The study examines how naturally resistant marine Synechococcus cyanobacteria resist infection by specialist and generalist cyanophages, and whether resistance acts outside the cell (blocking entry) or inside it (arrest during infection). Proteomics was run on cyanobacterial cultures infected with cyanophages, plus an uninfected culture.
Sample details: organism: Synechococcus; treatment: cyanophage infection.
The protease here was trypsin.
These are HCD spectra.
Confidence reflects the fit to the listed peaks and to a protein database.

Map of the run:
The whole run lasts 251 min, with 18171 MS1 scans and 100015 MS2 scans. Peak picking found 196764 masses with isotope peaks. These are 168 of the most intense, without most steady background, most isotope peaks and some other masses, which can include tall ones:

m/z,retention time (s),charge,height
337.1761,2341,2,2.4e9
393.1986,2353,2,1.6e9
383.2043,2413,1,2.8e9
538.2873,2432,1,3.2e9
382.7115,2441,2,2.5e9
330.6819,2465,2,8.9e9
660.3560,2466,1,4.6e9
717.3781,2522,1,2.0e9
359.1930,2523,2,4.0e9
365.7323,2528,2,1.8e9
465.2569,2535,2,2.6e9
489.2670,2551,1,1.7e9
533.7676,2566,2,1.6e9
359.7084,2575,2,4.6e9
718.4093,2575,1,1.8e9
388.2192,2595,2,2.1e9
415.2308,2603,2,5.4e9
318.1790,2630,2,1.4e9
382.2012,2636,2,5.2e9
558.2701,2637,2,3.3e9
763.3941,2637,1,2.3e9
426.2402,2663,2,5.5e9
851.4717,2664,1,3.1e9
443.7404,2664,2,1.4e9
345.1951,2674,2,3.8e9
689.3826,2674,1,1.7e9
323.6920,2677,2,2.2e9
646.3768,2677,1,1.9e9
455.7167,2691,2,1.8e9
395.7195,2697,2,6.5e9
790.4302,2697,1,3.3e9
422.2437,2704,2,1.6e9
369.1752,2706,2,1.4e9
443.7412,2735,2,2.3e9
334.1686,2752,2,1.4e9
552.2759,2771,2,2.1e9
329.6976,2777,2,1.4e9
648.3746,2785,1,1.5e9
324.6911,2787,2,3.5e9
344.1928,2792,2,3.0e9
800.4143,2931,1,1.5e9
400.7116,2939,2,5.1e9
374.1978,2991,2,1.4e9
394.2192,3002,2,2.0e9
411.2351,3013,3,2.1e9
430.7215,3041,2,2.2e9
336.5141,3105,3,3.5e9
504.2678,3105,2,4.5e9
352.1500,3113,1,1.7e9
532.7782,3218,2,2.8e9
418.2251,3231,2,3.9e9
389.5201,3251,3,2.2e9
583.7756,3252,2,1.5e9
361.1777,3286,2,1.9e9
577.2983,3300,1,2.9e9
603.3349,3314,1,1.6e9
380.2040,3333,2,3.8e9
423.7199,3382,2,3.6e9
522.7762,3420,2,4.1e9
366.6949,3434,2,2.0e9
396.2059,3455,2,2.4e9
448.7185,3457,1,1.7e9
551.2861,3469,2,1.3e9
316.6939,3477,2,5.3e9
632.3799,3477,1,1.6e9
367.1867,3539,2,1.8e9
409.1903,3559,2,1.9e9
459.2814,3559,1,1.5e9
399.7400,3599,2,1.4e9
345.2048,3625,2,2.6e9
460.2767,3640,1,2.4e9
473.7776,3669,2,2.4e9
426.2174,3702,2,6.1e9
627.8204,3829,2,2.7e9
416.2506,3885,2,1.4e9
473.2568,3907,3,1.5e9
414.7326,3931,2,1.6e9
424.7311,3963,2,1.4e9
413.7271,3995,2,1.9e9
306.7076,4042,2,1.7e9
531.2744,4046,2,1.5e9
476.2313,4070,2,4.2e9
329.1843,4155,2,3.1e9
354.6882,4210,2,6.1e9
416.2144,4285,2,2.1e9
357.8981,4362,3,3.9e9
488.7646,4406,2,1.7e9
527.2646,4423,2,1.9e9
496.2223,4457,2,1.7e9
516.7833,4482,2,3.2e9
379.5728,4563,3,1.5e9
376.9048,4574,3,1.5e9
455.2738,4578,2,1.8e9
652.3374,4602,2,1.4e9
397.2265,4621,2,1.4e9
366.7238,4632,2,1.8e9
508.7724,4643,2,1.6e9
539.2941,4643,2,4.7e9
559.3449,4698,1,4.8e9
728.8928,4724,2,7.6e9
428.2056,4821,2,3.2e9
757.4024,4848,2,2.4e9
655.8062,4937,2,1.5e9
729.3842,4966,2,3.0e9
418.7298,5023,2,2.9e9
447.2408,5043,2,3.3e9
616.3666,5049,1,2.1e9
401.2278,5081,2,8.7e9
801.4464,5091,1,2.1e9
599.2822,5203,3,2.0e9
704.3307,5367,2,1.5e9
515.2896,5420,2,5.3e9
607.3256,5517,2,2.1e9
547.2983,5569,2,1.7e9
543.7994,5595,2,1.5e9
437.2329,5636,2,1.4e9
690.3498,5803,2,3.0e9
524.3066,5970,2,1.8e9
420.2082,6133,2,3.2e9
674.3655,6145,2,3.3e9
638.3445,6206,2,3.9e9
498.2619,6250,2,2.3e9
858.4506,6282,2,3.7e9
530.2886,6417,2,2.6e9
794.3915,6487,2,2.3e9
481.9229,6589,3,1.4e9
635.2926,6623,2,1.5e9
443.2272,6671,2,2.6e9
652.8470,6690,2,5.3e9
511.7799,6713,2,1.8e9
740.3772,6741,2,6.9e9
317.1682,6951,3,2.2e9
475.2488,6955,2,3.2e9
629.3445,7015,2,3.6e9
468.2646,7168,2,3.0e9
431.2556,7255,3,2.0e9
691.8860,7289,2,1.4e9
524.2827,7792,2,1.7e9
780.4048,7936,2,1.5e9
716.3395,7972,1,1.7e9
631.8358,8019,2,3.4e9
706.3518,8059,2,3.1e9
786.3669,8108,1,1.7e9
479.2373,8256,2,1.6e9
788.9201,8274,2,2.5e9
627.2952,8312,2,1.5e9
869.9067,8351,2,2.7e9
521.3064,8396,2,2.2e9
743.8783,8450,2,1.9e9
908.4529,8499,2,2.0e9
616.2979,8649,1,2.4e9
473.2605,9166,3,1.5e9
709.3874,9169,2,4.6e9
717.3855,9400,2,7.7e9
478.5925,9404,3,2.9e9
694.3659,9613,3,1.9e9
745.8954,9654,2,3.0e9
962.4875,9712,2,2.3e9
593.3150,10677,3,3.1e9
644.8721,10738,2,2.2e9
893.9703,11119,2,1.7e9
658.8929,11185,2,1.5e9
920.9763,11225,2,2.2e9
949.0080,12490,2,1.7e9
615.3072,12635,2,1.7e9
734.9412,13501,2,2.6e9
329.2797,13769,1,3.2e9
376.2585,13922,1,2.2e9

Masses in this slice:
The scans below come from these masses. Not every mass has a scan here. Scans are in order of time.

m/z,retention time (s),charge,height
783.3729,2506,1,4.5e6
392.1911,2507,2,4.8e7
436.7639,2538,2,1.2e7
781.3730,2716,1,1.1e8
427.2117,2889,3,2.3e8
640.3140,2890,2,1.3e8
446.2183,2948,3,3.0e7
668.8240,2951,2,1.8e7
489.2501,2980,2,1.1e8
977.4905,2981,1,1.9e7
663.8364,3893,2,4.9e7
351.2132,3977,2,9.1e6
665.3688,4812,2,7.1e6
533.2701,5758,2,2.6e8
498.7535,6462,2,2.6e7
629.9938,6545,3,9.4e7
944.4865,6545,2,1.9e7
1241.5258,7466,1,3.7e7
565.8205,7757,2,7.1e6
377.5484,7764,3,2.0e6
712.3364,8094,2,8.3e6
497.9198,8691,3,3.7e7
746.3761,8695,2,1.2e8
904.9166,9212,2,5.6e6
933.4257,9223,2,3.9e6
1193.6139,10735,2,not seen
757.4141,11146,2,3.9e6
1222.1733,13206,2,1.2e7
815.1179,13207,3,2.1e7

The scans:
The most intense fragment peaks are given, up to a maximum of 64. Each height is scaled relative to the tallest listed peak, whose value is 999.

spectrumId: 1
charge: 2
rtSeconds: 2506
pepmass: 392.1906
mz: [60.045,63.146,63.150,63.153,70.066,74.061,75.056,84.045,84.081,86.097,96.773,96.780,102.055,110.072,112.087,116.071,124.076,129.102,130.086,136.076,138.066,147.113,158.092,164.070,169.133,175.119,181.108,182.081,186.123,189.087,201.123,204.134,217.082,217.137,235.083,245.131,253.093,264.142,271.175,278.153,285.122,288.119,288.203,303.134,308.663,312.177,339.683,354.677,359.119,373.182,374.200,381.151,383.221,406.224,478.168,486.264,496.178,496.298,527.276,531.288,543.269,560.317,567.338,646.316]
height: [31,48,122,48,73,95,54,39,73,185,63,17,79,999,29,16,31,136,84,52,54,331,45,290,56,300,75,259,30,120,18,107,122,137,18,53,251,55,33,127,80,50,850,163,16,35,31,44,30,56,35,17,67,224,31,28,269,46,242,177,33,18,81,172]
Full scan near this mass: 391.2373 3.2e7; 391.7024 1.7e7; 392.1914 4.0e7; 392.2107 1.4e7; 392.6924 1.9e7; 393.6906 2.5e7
Leading candidate: HDGADIR
Certainty: almost certain
Fragment ions: 110.07 is imm(H), 288.20 is y2, 175.12 is y1, 496.18 is b5, 253.09 is b2, 86.10 is imm(L/I), 531.29 is y5, 646.32 is y6, 158.09 is y1-NH3, 271.18 is y2-NH3, 478.17 is b5-H2O, 359.12 is int(DGAD), 112.09 is imm(R-NH3), 235.08 is b2-H2O, 381.15 is b4

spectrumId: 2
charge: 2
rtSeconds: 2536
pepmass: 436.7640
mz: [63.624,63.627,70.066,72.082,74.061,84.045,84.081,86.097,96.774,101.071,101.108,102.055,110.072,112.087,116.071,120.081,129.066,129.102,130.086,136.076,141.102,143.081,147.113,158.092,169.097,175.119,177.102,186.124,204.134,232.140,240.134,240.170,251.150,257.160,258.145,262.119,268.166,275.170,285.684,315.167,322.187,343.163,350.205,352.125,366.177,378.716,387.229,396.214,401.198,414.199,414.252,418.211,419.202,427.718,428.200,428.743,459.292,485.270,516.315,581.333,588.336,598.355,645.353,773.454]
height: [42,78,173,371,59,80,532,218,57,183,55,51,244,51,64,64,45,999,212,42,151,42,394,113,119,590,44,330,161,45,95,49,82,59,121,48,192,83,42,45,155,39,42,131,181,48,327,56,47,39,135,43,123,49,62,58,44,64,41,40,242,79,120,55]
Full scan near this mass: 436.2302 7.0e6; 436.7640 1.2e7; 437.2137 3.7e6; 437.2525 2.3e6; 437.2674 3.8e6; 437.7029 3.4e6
Leading candidate: VK[Carbamidomethyl]EALQK
Certainty: more likely than not
Fragment ions: 129.10 is y1-H2O, 84.08 is imm(K-NH3), 147.11 is y1, 72.08 is imm(V), 387.23 is y6(2+), 588.34 is y5, 86.10 is imm(L/I), 130.09 is y1-NH3, 268.17 is b2-NH3, 101.07 is imm(Q), 258.15 is y2-NH3, 275.17 is y2, 84.05 is imm(E-H2O), 598.36 is b5, 485.27 is b4, 257.16 is y2-H2O, 773.45 is y6, 101.11 is imm(K), 102.06 is imm(E), 378.72 is y6-NH3(2+), 459.29 is y4, 581.33 is b5-NH3

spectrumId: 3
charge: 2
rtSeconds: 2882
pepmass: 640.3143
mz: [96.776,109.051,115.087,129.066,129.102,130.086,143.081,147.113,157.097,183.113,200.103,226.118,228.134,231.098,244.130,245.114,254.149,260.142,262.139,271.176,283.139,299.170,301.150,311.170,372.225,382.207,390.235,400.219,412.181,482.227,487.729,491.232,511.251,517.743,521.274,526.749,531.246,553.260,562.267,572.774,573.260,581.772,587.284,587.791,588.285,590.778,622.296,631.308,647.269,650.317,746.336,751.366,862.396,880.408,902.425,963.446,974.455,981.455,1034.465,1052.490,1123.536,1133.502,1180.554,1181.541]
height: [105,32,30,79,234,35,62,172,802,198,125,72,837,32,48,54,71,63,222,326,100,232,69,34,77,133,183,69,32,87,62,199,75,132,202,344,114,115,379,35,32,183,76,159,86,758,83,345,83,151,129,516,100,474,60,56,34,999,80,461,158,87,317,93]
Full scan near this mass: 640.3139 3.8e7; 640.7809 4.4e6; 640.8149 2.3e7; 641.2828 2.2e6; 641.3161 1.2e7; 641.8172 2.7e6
Leading candidate: VGAATETEMKDK
Certainty: almost certain
Fragment ions: 981.46 is y8, 228.13 is b3, 157.10 is b2, 590.78 is y11(2+), 751.37 is y6, 880.41 is y7, 1052.49 is y9, 562.27 is y10(2+), 631.31 is p-H2O(2+), 526.75 is y9(2+), 271.18 is a4, 1180.55 is y11, 129.10 is a2, 299.17 is b4, 262.14 is y2, 521.27 is y4, 491.23 is y8(2+), 390.24 is y3, 581.77 is y11-H2O(2+), 147.11 is y1, 1123.54 is y10, 650.32 is y5, 382.21 is b5-H2O, 517.74 is y9-H2O(2+), 200.10 is int(GAA), 553.26 is y10-H2O(2+), 862.40 is y7-H2O, 482.23 is y8-H2O(2+), 129.07 is int(GA), 372.23 is y3-H2O, 511.25 is b6-H2O, 400.22 is b5, 301.15 is int(GAAT), 260.14 is int(MK), 143.08 is int(AA), 963.45 is y8-H2O, 245.11 is y2-NH3, 244.13 is y2-H2O, 130.09 is y1-NH3, 231.10 is int(TE), 115.09 is int(AA-CO)

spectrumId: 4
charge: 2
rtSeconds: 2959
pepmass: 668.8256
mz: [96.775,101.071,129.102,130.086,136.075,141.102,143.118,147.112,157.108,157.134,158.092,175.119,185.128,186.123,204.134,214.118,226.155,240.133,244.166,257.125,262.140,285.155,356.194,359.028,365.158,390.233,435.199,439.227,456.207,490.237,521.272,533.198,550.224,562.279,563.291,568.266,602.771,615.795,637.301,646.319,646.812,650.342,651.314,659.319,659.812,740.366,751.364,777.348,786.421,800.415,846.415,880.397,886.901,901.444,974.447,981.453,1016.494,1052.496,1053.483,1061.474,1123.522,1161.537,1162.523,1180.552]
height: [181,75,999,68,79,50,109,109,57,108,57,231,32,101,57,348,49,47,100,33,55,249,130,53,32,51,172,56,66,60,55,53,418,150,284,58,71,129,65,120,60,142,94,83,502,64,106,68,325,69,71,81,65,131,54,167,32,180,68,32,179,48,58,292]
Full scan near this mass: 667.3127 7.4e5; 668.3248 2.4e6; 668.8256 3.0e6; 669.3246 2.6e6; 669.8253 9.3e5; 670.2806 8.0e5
Relative to scan 3, this peptide measures about 57.02 Da heavier. The peaks in common include scan 3's y3, y4, y6, y7, y8, y9, y10 and y11. Moved by the same mass: scan 3's b2 to 214.12, b3 to 285.16, b4 to 356.19.
Leading candidate: [Carbamidomethyl]-VGAATETEMKDK
Certainty: highly likely
Fragment ions: 129.10 is a1, 659.81 is p-H2O(2+), 214.12 is b2, 1180.55 is y11, 285.16 is b3, 1052.50 is y9, 1123.52 is y10, 981.45 is y8, 356.19 is b4, 147.11 is y1, 751.36 is y6, 186.12 is a2, 880.40 is y7, 130.09 is y1-NH3, 1162.52 is y11-H2O, 568.27 is b6-H2O, 439.23 is b5-H2O, 262.14 is y2, 521.27 is y4, 390.23 is y3

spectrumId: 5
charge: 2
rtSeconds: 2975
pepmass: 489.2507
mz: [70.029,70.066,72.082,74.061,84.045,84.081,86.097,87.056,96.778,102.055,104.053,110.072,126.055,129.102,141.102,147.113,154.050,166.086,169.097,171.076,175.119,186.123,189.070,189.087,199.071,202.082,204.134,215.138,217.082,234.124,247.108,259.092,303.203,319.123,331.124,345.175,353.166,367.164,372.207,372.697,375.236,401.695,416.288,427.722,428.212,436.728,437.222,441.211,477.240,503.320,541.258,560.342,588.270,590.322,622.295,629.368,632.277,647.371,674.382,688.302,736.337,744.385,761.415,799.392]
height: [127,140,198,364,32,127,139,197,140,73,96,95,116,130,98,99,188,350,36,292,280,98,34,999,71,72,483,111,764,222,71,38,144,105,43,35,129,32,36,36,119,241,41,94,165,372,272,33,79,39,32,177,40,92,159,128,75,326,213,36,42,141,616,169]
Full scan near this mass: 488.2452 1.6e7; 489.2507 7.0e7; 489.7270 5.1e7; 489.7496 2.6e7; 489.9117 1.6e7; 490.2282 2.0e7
Leading candidate: SENSGSLVGK
Certainty: almost certain
Fragment ions: 189.09 is a2, 217.08 is b2, 761.42 is y8, 204.13 is y2, 436.73 is y9-H2O(2+), 647.37 is y7, 437.22 is y9-NH3(2+), 72.08 is imm(V), 87.06 is imm(N), 560.34 is y6, 303.20 is y3, 744.39 is y8-NH3, 86.10 is imm(L/I), 129.10 is y1-H2O, 629.37 is y7-H2O, 84.08 is imm(K-NH3), 147.11 is y1, 186.12 is y2-H2O, 102.06 is imm(E), 202.08 is int(NS), 199.07 is b2-H2O, 331.12 is b3, 416.29 is y4, 503.32 is y5, 372.70 is y8-NH3(2+), 372.21 is y8-H2O(2+), 345.18 is int(SGSL), 84.05 is imm(E-H2O)

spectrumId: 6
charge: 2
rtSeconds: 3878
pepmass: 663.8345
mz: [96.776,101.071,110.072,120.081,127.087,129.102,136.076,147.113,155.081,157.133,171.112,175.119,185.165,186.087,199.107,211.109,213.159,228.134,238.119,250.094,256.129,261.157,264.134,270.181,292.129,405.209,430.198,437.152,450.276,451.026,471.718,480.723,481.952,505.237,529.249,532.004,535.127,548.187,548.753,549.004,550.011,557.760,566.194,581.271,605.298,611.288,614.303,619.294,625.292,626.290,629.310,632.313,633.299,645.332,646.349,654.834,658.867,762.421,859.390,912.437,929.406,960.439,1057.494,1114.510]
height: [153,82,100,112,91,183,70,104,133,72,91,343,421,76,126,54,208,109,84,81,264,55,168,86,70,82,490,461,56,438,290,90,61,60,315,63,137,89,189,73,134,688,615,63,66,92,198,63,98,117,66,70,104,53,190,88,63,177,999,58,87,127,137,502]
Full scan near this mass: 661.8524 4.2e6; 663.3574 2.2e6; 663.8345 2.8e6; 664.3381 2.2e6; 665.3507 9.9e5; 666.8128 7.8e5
Leading candidate: VLGPTPEQQSDR
Certainty: almost certain
Fragment ions: 859.39 is y7, 557.76 is y10(2+), 1114.51 is y10, 430.20 is y7(2+), 185.17 is a2, 175.12 is y1, 529.25 is y9(2+), 471.72 is y8-H2O(2+), 256.13 is int(GPT), 213.16 is b2, 614.30 is y11(2+), 548.75 is y10-H2O(2+), 1057.49 is y9, 155.08 is int(GP), 960.44 is y8, 199.11 is int(PT), 633.30 is y5, 127.09 is int(GP-CO), 171.11 is int(LG), 480.72 is y8(2+), 654.83 is p-H2O(2+), 270.18 is b3, 238.12 is int(GPT-H2O), 101.07 is imm(Q), 605.30 is y11-H2O(2+), 505.24 is y4, 450.28 is b5-H2O

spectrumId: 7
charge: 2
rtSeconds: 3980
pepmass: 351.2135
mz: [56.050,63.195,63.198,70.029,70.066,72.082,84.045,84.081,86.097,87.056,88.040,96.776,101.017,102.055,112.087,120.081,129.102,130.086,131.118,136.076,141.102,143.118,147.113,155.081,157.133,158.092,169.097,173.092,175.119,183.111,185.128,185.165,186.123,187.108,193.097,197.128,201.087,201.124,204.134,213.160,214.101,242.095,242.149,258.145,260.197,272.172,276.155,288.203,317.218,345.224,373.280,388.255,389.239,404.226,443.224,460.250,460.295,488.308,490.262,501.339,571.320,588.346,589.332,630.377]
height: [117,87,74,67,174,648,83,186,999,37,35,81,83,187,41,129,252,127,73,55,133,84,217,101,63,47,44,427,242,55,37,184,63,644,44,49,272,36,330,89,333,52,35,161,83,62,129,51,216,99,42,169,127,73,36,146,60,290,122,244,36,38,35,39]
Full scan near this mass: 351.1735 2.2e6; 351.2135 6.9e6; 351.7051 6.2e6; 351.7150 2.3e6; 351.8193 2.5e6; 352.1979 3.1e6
Leading candidate: AIEAGIK
Certainty: highly likely
Fragment ions: 86.10 is imm(L/I), 129.10 is y1-H2O, 147.11 is y1, 317.22 is y3, 102.06 is imm(E), 84.08 is imm(K-NH3), 388.26 is y4, 130.09 is y1-NH3, 84.05 is imm(E-H2O), 260.20 is y2, 157.13 is a2, 630.38 is y6, 185.13 is b2, 242.15 is int(AGI)

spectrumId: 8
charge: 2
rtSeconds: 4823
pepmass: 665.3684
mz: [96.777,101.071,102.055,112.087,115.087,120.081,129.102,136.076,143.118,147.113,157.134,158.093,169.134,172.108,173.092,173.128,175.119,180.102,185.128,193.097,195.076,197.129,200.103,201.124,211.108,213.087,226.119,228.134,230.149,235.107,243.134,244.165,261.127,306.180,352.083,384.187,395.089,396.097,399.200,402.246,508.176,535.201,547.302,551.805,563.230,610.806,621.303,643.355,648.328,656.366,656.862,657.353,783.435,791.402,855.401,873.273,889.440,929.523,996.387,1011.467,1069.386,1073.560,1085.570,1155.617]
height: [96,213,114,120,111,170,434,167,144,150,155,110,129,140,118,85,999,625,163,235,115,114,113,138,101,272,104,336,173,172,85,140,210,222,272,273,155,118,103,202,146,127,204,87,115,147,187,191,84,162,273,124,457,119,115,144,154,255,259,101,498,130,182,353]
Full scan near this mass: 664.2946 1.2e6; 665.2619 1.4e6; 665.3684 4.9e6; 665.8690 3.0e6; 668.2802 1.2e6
Leading candidate: VQYRPLTAPER
Certainty: highly likely
Fragment ions: 175.12 is y1, 783.44 is y7, 1155.62 is b10, 228.13 is b2, 656.86 is p-NH3(2+), 384.19 is y3-NH3, 929.52 is b8, 101.07 is imm(Q), 547.30 is b4, 1085.57 is y9-NH3, 136.08 is imm(Y), 656.37 is p-H2O(2+), 112.09 is imm(R-NH3), 102.06 is imm(E), 158.09 is y1-NH3, 211.11 is b2-NH3, 551.81 is y9(2+)

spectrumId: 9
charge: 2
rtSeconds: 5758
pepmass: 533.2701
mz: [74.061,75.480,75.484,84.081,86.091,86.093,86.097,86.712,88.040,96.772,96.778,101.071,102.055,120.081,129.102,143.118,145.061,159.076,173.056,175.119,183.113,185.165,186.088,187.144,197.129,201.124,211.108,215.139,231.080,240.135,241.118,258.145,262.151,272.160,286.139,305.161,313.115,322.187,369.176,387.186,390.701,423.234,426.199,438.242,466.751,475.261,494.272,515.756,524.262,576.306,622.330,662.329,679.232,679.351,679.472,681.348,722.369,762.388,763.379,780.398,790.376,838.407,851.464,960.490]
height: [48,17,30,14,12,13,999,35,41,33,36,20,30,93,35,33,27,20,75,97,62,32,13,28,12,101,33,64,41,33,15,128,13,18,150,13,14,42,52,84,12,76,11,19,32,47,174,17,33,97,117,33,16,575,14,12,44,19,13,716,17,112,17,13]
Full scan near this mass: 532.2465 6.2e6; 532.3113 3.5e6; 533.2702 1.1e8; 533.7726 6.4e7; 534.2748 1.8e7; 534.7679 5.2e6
Leading candidate: DGLTGQATFR
Certainty: almost certain
Fragment ions: 86.10 is imm(L/I), 780.40 is y7, 679.35 is y6, 494.27 is y4, 286.14 is b3, 258.15 is a3, 622.33 is y5, 175.12 is y1, 120.08 is imm(F), 387.19 is b4, 423.23 is y3, 173.06 is b2, 215.14 is int(LT), 369.18 is b4-H2O, 74.06 is imm(T), 322.19 is y2, 88.04 is a1, 662.33 is y6-NH3, 524.26 is p-H2O(2+), 466.75 is y9-H2O(2+), 187.14 is int(LT-CO), 145.06 is a2, 159.08 is int(TG), 101.07 is imm(Q), 762.39 is y7-H2O, 438.24 is y8-H2O(2+), 272.16 is int(GLT), 763.38 is y7-NH3, 186.09 is int(GQ), 305.16 is y2-NH3, 197.13 is int(LT-H2O), 390.70 is y7(2+), 426.20 is b5-H2O

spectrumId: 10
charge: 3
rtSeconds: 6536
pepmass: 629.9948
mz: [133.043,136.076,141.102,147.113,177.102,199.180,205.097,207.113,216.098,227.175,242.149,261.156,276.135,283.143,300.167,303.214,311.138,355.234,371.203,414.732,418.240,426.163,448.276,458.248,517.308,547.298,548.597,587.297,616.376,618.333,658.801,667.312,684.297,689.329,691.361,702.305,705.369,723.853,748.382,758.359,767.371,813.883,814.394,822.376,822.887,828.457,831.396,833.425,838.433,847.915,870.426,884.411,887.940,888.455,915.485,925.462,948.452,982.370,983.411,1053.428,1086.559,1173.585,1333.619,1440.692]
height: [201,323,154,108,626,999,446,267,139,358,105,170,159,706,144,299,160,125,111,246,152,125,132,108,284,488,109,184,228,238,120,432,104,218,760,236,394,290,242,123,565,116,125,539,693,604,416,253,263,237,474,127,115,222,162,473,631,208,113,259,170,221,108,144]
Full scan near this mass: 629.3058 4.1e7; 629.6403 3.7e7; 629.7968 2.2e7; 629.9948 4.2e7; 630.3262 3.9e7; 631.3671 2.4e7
Leading candidate: LLQSLC[Carbamidomethyl]SGNSPDVVDRK
Certainty: highly likely
Fragment ions: 199.18 is a2, 822.89 is y15-NH3(2+), 828.46 is y7, 767.37 is y14(2+), 667.31 is y12(2+), 831.40 is y15(2+), 227.18 is b2, 303.21 is y2, 723.85 is y13(2+), 517.31 is y4, 414.73 is y7(2+), 616.38 is y5, 1173.59 is y11, 133.04 is imm(C(cam)), 587.30 is y11(2+), 1086.56 is y10, 915.49 is y8, 418.24 is y3, 355.23 is b3, 758.36 is y14-H2O(2+), 658.80 is y12-NH3(2+), 887.94 is y16(2+), 371.20 is int(VDR), 458.25 is y8(2+), 147.11 is y1, 1333.62 is y12

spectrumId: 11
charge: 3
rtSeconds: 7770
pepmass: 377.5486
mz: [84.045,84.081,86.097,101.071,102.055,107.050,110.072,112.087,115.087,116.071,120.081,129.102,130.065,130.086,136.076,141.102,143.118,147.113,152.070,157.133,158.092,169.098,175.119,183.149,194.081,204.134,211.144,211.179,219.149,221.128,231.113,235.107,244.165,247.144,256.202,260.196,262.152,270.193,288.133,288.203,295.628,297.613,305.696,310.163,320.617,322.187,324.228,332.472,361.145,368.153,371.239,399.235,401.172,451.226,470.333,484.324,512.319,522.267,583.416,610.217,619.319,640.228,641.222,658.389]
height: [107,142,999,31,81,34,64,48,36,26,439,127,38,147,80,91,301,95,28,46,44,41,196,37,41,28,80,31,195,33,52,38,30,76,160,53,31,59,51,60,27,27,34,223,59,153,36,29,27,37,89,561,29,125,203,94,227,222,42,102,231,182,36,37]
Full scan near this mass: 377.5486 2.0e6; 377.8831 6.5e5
Leading candidate: RLEIPAEFR
Certainty: almost certain
Fragment ions: 86.10 is imm(L/I), 399.24 is b3, 120.08 is imm(F), 619.32 is y5, 512.32 is b4, 310.16 is y5(2+), 522.27 is y4, 175.12 is y1, 322.19 is y2, 451.23 is y3, 84.05 is imm(E-H2O), 484.32 is a4, 141.10 is int(PA-CO), 371.24 is a3, 102.06 is imm(E), 211.14 is int(IP), 270.19 is b2, 112.09 is imm(R-NH3), 158.09 is y1-NH3, 169.10 is int(PA), 183.15 is int(IP-CO)

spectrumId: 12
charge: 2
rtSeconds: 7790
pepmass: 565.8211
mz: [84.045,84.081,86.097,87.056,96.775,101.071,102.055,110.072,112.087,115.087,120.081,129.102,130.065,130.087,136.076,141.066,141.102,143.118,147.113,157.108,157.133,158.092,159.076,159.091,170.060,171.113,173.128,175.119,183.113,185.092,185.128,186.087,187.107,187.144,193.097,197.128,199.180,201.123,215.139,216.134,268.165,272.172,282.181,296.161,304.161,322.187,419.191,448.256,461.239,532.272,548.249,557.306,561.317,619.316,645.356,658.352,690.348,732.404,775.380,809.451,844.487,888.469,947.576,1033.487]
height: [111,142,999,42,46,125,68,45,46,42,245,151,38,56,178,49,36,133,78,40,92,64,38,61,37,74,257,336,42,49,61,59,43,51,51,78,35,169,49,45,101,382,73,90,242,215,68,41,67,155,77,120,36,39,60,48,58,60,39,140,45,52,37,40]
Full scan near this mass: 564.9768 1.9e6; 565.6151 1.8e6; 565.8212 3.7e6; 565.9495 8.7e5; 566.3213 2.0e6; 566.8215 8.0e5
The same neutral mass as scan 11, at another charge and at about the same time. The peaks in common include scan 11's y1, y2 and y5.
Leading candidate: RLEIPAEFR
Certainty: highly likely
Fragment ions: 86.10 is imm(L/I), 175.12 is y1, 120.08 is imm(F), 322.19 is y2, 809.45 is b7, 557.31 is p-NH3(2+), 84.05 is imm(E-H2O), 282.18 is int(IPA), 102.06 is imm(E), 158.09 is y1-NH3, 732.40 is y6, 112.09 is imm(R-NH3), 157.11 is y1-H2O, 619.32 is y5

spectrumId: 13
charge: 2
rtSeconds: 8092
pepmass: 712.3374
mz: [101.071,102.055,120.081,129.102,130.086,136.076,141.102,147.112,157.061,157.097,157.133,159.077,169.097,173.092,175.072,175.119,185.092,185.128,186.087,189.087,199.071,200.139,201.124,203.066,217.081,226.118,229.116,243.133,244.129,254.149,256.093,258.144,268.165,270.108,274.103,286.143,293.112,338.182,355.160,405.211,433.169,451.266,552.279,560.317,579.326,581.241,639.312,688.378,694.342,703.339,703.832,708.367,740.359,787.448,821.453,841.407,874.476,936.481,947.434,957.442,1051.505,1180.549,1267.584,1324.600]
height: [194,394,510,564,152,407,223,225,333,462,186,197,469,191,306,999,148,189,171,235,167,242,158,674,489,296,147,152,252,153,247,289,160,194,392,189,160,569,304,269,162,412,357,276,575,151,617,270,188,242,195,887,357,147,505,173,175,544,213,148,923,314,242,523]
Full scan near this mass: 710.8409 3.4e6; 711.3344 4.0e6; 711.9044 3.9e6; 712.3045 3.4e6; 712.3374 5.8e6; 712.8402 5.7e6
Leading candidate: VGSEDDLEQLYR
Certainty: almost certain
Fragment ions: 175.12 is y1, 1051.51 is y8, 708.37 is y5, 579.33 is y4, 338.18 is y2, 129.10 is a2, 936.48 is y7, 1324.60 is y11, 821.45 is y6, 217.08 is int(SE), 157.10 is b2, 451.27 is y3, 136.08 is imm(Y), 102.06 is imm(E), 274.10 is int(GSE), 1180.55 is y9, 355.16 is b4-H2O, 226.12 is b3-H2O, 405.21 is int(QLY), 244.13 is b3, 256.09 is int(GSE-H2O), 1267.58 is y10, 703.34 is p-H2O(2+), 189.09 is int(SE-CO), 703.83 is p-NH3(2+), 101.07 is imm(Q), 199.07 is int(SE-H2O), 201.12 is int(DL-CO), 243.13 is int(LE), 229.12 is int(DL)

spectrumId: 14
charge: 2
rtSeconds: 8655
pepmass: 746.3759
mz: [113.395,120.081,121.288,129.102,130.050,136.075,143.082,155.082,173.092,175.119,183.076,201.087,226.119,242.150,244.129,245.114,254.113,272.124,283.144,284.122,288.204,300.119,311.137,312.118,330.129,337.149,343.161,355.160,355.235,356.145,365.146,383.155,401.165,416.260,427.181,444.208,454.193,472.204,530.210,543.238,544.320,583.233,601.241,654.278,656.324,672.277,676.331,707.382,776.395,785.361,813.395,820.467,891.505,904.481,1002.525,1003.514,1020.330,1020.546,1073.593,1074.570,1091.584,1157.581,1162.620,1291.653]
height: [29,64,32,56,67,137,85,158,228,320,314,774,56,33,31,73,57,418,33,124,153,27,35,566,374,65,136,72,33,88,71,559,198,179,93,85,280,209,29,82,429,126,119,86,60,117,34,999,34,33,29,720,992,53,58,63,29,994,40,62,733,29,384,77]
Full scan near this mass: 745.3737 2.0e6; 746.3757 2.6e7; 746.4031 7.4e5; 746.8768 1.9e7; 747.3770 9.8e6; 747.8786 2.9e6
Leading candidate: EAEAAEALYQQIR
Certainty: almost certain
Fragment ions: 707.38 is y5, 1020.55 is y8, 891.51 is y7, 201.09 is b2, 1091.58 is y9, 820.47 is y6, 312.12 is b3-H2O, 383.16 is b4-H2O, 544.32 is y4, 272.12 is int(AEA), 1162.62 is y10, 330.13 is b3, 175.12 is y1, 183.08 is b2-H2O, 454.19 is b5-H2O, 173.09 is a2, 472.20 is b5, 401.17 is b4, 416.26 is y3, 288.20 is y2, 136.08 is imm(Y), 343.16 is int(AEAA), 583.23 is b6-H2O, 601.24 is b6, 672.28 is b7, 654.28 is b7-H2O, 444.21 is a5, 143.08 is int(AA), 1291.65 is y11, 1003.51 is y8-NH3, 1002.53 is y8-H2O, 254.11 is int(AEA-H2O), 785.36 is b8, 242.15 is int(QI)

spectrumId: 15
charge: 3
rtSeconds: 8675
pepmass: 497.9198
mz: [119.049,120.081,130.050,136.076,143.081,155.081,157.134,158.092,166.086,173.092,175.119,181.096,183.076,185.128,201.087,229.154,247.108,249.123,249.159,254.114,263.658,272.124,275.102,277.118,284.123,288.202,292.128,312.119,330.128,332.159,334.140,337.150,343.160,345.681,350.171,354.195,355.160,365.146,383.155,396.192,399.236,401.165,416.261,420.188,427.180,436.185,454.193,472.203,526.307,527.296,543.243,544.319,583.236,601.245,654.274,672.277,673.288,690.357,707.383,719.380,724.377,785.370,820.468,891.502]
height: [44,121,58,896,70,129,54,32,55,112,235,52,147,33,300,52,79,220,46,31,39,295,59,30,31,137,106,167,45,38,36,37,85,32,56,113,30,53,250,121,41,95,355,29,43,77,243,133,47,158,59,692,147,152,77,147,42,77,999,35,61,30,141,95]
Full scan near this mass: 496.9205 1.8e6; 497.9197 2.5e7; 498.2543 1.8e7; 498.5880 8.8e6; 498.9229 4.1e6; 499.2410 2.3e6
Same neutral mass as scan 14, at another charge and at about the same time. The peaks in common include scan 14's b8, y1, y2, y3, y4, y5, y6 and y7.
Leading candidate: EAEAAEALYQQIR
Certainty: almost certain
Fragment ions: 707.38 is y5, 136.08 is imm(Y), 544.32 is y4, 416.26 is y3, 201.09 is b2, 272.12 is int(AEA), 383.16 is b4-H2O, 454.19 is b5-H2O, 175.12 is y1, 312.12 is b3-H2O, 527.30 is y4-NH3, 601.25 is b6, 183.08 is b2-H2O, 583.24 is b6-H2O, 672.28 is b7, 820.47 is y6, 288.20 is y2, 472.20 is b5, 354.20 is y5(2+), 173.09 is a2, 292.13 is int(YQ), 401.17 is b4, 891.50 is y7, 343.16 is int(AEAA), 654.27 is b7-H2O, 690.36 is y5-NH3, 143.08 is int(AA), 157.13 is int(AL-CO), 526.31 is y4-H2O, 330.13 is b3, 399.24 is y3-NH3, 185.13 is int(AL), 345.68 is y5-NH3(2+), 158.09 is y1-NH3, 254.11 is int(AEA-H2O), 785.37 is b8, 420.19 is int(YQQ)

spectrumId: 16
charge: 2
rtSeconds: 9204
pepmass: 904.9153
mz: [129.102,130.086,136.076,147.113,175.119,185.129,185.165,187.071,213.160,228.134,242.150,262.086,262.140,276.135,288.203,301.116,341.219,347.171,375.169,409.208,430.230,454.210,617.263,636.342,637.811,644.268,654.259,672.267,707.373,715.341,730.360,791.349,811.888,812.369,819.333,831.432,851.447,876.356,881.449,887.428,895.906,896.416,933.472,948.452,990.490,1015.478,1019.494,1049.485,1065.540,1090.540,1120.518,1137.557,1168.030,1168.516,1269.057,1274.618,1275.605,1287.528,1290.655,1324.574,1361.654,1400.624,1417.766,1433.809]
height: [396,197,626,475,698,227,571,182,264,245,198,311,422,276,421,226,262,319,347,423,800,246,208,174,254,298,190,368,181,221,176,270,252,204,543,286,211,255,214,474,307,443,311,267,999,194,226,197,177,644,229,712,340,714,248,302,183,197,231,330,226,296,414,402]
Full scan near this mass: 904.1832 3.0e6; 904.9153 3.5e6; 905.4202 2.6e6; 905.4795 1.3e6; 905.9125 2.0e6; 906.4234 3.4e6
Leading candidate: GENFSHFGPEANLFDK
Certainty: almost certain
Fragment ions: 990.49 is y9, 1137.56 is y10, 819.33 is b7, 147.11 is y1, 896.42 is p-NH3(2+), 409.21 is y3, 262.14 is y2, 129.10 is y1-H2O, 672.27 is b6, 933.47 is y8, 895.91 is p-H2O(2+), 1274.62 is y11, 644.27 is b12(2+), 1400.62 is b13, 791.35 is a7, 876.36 is b8, 637.81 is y11(2+), 811.89 is y14(2+), 1120.52 is y10-NH3, 301.12 is b3, 1361.65 is y12, 1287.53 is b12, 130.09 is y1-NH3, 654.26 is b6-H2O, 187.07 is b2, 707.37 is y6, 636.34 is y5

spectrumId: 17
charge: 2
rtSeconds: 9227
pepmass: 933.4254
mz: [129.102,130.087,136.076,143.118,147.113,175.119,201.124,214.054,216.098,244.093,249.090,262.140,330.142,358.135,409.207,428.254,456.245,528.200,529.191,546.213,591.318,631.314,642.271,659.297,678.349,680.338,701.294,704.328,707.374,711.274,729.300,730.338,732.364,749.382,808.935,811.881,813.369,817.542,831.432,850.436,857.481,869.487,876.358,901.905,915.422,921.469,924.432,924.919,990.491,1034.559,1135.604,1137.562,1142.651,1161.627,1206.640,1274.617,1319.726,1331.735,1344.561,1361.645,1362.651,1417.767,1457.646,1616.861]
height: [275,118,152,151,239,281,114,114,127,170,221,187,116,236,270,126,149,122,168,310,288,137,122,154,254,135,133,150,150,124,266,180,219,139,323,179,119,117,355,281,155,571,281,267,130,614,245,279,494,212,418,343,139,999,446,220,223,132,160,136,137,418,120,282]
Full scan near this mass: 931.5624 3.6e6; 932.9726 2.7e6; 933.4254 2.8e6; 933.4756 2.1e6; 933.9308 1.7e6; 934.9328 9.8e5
Leading candidate: [Carbamidomethyl]-GENFSHFGPEANLFDK
Certainty: about even
Other possibilities: GE[Carbamidomethyl]NFSHFGPEANLFDK (less likely)
The doubt is over which residue is modified.
Fragment ions under the best match: 990.49 is y9, 1137.56 is y10, 876.36 is b7, 924.92 is p-NH3(2+), 129.10 is y1-H2O, 409.21 is y3, 729.30 is b6, 924.43 is p-H2O(2+), 147.11 is y1, 358.14 is b3, 1274.62 is y11, 262.14 is y2, 811.88 is y14(2+), 244.09 is b2, 1344.56 is b12, 707.37 is y6, 1362.65 is y12 iso1, 1361.65 is y12, 216.10 is a2, 1457.65 is b13, 130.09 is y1-NH3, 330.14 is a3

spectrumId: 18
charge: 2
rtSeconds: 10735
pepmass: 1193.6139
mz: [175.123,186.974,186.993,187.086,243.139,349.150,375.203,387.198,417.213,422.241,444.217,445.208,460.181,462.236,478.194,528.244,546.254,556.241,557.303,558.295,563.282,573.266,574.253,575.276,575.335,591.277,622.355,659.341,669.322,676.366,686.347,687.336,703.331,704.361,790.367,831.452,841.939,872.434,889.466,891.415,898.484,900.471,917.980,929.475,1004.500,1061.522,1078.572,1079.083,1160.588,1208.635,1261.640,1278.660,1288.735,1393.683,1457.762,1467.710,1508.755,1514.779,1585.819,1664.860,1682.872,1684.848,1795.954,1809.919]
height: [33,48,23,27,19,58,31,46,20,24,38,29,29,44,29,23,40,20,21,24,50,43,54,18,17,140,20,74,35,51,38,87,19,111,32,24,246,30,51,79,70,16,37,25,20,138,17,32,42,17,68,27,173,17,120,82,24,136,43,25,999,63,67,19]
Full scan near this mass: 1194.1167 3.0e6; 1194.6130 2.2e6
Leading candidate: LESNFLPAGPVTVGITSGASTPDR
Certainty: almost certain
Fragment ions: 1682.87 is y18, 841.94 is y18(2+), 591.28 is b5, 1061.52 is y11, 1514.78 is y16, 1457.76 is y15, 704.36 is b6, 687.34 is b6-NH3, 891.42 is y9, 898.48 is y19(2+), 1261.64 is y13, 1795.95 is y19, 349.15 is int(SNF), 574.25 is b5-NH3, 676.37 is a6, 889.47 is y19-H2O(2+), 563.28 is a5, 387.20 is y3, 462.24 is int(SNFL), 573.27 is b5-H2O, 1585.82 is y17, 1160.59 is y12, 686.35 is b6-H2O, 790.37 is y8, 375.20 is int(NFL), 478.19 is int(ESNF), 1664.86 is y18-H2O, 929.48 is b9, 422.24 is int(PAGPV), 1004.50 is y10, 703.33 is y7, 575.28 is y5, 1208.64 is b12-H2O

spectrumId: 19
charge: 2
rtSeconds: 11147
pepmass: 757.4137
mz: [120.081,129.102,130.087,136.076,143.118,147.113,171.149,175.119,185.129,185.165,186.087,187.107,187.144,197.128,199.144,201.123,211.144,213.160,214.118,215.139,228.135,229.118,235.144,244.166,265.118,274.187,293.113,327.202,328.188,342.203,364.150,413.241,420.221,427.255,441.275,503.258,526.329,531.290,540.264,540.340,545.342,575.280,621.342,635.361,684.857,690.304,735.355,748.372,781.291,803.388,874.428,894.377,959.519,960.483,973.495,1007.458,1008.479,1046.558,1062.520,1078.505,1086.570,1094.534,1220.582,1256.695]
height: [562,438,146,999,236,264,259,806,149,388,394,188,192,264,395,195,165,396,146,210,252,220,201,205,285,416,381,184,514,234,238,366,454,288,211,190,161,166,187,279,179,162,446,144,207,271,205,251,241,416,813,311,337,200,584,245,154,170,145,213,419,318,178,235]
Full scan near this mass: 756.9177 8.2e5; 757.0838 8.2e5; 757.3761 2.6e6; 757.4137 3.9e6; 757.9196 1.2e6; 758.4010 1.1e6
Leading candidate: VVEVLVALDDADVR via the M+1 peak
Certainty: highly likely
Fragment ions: 874.43 is y8, 175.12 is y1, 973.50 is y9, 328.19 is b3, 1086.57 is y10, 803.39 is y7, 274.19 is y2, 199.14 is b2, 427.26 is b4, 540.34 is b5, 690.30 is y6, 171.15 is a2, 342.20 is int(EVL), 575.28 is y5

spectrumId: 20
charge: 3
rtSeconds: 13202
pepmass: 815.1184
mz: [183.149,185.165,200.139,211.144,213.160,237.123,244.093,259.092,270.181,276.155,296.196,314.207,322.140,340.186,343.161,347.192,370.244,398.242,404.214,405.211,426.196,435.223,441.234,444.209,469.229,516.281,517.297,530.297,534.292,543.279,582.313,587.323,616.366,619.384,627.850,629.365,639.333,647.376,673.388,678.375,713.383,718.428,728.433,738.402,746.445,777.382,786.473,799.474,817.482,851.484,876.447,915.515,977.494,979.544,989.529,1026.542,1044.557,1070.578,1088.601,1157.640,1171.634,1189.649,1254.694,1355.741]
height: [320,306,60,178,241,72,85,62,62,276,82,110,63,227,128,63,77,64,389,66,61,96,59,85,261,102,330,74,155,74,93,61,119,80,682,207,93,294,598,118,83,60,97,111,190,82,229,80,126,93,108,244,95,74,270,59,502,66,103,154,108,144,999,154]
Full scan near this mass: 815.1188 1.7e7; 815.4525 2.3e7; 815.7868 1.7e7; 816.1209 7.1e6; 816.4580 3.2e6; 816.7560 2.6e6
Leading candidate: LVTYGIVAGDVTPIEEIGVIGAKE
Certainty: almost certain
Fragment ions: 1254.69 is y12, 627.85 is y12(2+), 673.39 is y7, 1044.56 is y10, 404.21 is y4, 517.30 is y5, 183.15 is int(PI-CO), 185.17 is a2, 647.38 is b6, 276.16 is y2, 989.53 is b10, 469.23 is int(PIEE), 915.52 is y9, 213.16 is b2, 786.47 is y8, 340.19 is int(PIE), 629.37 is b6-H2O, 746.45 is b7, 211.14 is int(PI), 534.29 is b5, 1355.74 is y13, 1157.64 is y11, 1189.65 is b12, 343.16 is int(VAGD), 817.48 is b8, 616.37 is y6, 678.38 is y13(2+), 314.21 is b3, 1171.63 is b12-H2O, 1088.60 is b11, 516.28 is b5-H2O, 728.43 is b7-H2O, 435.22 is int(TYGI), 639.33 is int(PIEEIG), 582.31 is int(PIEEI), 244.09 is int(AGD), 296.20 is b3-H2O, 799.47 is b8-H2O, 619.38 is a6, 370.24 is int(IGAK), 1070.58 is b11-H2O, 322.14 is int(TYG), 347.19 is y3, 259.09 is int(EE), 270.18 is int(GIV), 200.14 is int(AK), 441.23 is int(TPIE), 1026.54 is y10-H2O

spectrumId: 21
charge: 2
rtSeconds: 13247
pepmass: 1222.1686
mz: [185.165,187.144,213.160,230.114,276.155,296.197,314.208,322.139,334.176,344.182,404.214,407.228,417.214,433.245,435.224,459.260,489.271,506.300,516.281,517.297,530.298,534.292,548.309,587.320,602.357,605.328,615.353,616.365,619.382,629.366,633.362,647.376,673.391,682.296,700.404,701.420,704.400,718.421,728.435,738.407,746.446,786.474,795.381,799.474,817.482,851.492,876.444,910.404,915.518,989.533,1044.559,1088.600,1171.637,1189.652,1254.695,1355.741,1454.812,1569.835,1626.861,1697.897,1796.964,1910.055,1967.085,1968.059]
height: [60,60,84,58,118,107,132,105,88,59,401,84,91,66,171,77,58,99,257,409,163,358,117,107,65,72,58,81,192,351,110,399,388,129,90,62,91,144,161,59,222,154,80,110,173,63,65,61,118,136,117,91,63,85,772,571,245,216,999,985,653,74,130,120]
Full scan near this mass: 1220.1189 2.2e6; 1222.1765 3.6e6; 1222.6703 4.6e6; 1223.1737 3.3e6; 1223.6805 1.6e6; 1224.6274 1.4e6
The same neutral mass as scan 20, at another charge. Recurring here: scan 20's y5, y6, y7, y8, y9, y10, y12 and y13.
Leading candidate: LVTYGIVAGDVTPIEEIGVIGAKE
Certainty: almost certain
Fragment ions: 1626.86 is y16, 1697.90 is y17, 1254.70 is y12, 1796.96 is y18, 1355.74 is y13, 517.30 is y5, 404.21 is y4, 647.38 is b6, 673.39 is y7, 534.29 is b5, 629.37 is b6-H2O, 516.28 is b5-H2O, 1454.81 is y14, 746.45 is b7, 1569.84 is y15, 619.38 is a6, 817.48 is b8, 435.22 is int(TYGI), 728.44 is b7-H2O, 786.47 is y8, 989.53 is b10, 314.21 is b3, 1967.09 is y20, 276.16 is y2, 915.52 is y9, 1044.56 is y10, 799.47 is b8-H2O, 296.20 is b3-H2O, 322.14 is int(TYG), 506.30 is a5, 1088.60 is b11, 334.18 is int(YGI), 1189.65 is b12, 213.16 is b2, 616.37 is y6, 459.26 is b4-H2O, 1910.06 is y19, 433.25 is int(YGIV), 1171.64 is b12-H2O, 185.17 is a2

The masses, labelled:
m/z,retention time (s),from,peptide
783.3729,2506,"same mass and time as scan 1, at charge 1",HDGADIR
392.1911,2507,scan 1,HDGADIR
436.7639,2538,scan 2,VK[Carbamidomethyl]EALQK (uncertain)
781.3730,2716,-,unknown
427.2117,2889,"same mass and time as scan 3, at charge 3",VGAATETEMKDK
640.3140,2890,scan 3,VGAATETEMKDK
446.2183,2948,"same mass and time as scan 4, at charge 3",[Carbamidomethyl]-VGAATETEMKDK
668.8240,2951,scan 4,[Carbamidomethyl]-VGAATETEMKDK
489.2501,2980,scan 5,SENSGSLVGK
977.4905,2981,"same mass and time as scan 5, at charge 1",SENSGSLVGK
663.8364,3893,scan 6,VLGPTPEQQSDR
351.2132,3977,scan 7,AIEAGIK
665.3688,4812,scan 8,VQYRPLTAPER
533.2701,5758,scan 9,DGLTGQATFR
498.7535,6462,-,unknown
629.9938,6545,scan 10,LLQSLC[Carbamidomethyl]SGNSPDVVDRK
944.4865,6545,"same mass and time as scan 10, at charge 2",LLQSLC[Carbamidomethyl]SGNSPDVVDRK
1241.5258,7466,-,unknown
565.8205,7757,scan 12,RLEIPAEFR
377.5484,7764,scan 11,RLEIPAEFR
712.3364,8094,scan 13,VGSEDDLEQLYR
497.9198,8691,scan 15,EAEAAEALYQQIR
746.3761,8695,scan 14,EAEAAEALYQQIR
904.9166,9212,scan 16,GENFSHFGPEANLFDK
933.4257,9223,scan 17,[Carbamidomethyl]-GENFSHFGPEANLFDK (only a guess)
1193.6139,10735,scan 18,LESNFLPAGPVTVGITSGASTPDR
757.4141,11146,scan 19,VVEVLVALDDADVR via the M+1 peak
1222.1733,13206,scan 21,LVTYGIVAGDVTPIEEIGVIGAKE
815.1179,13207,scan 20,LVTYGIVAGDVTPIEEIGVIGAKE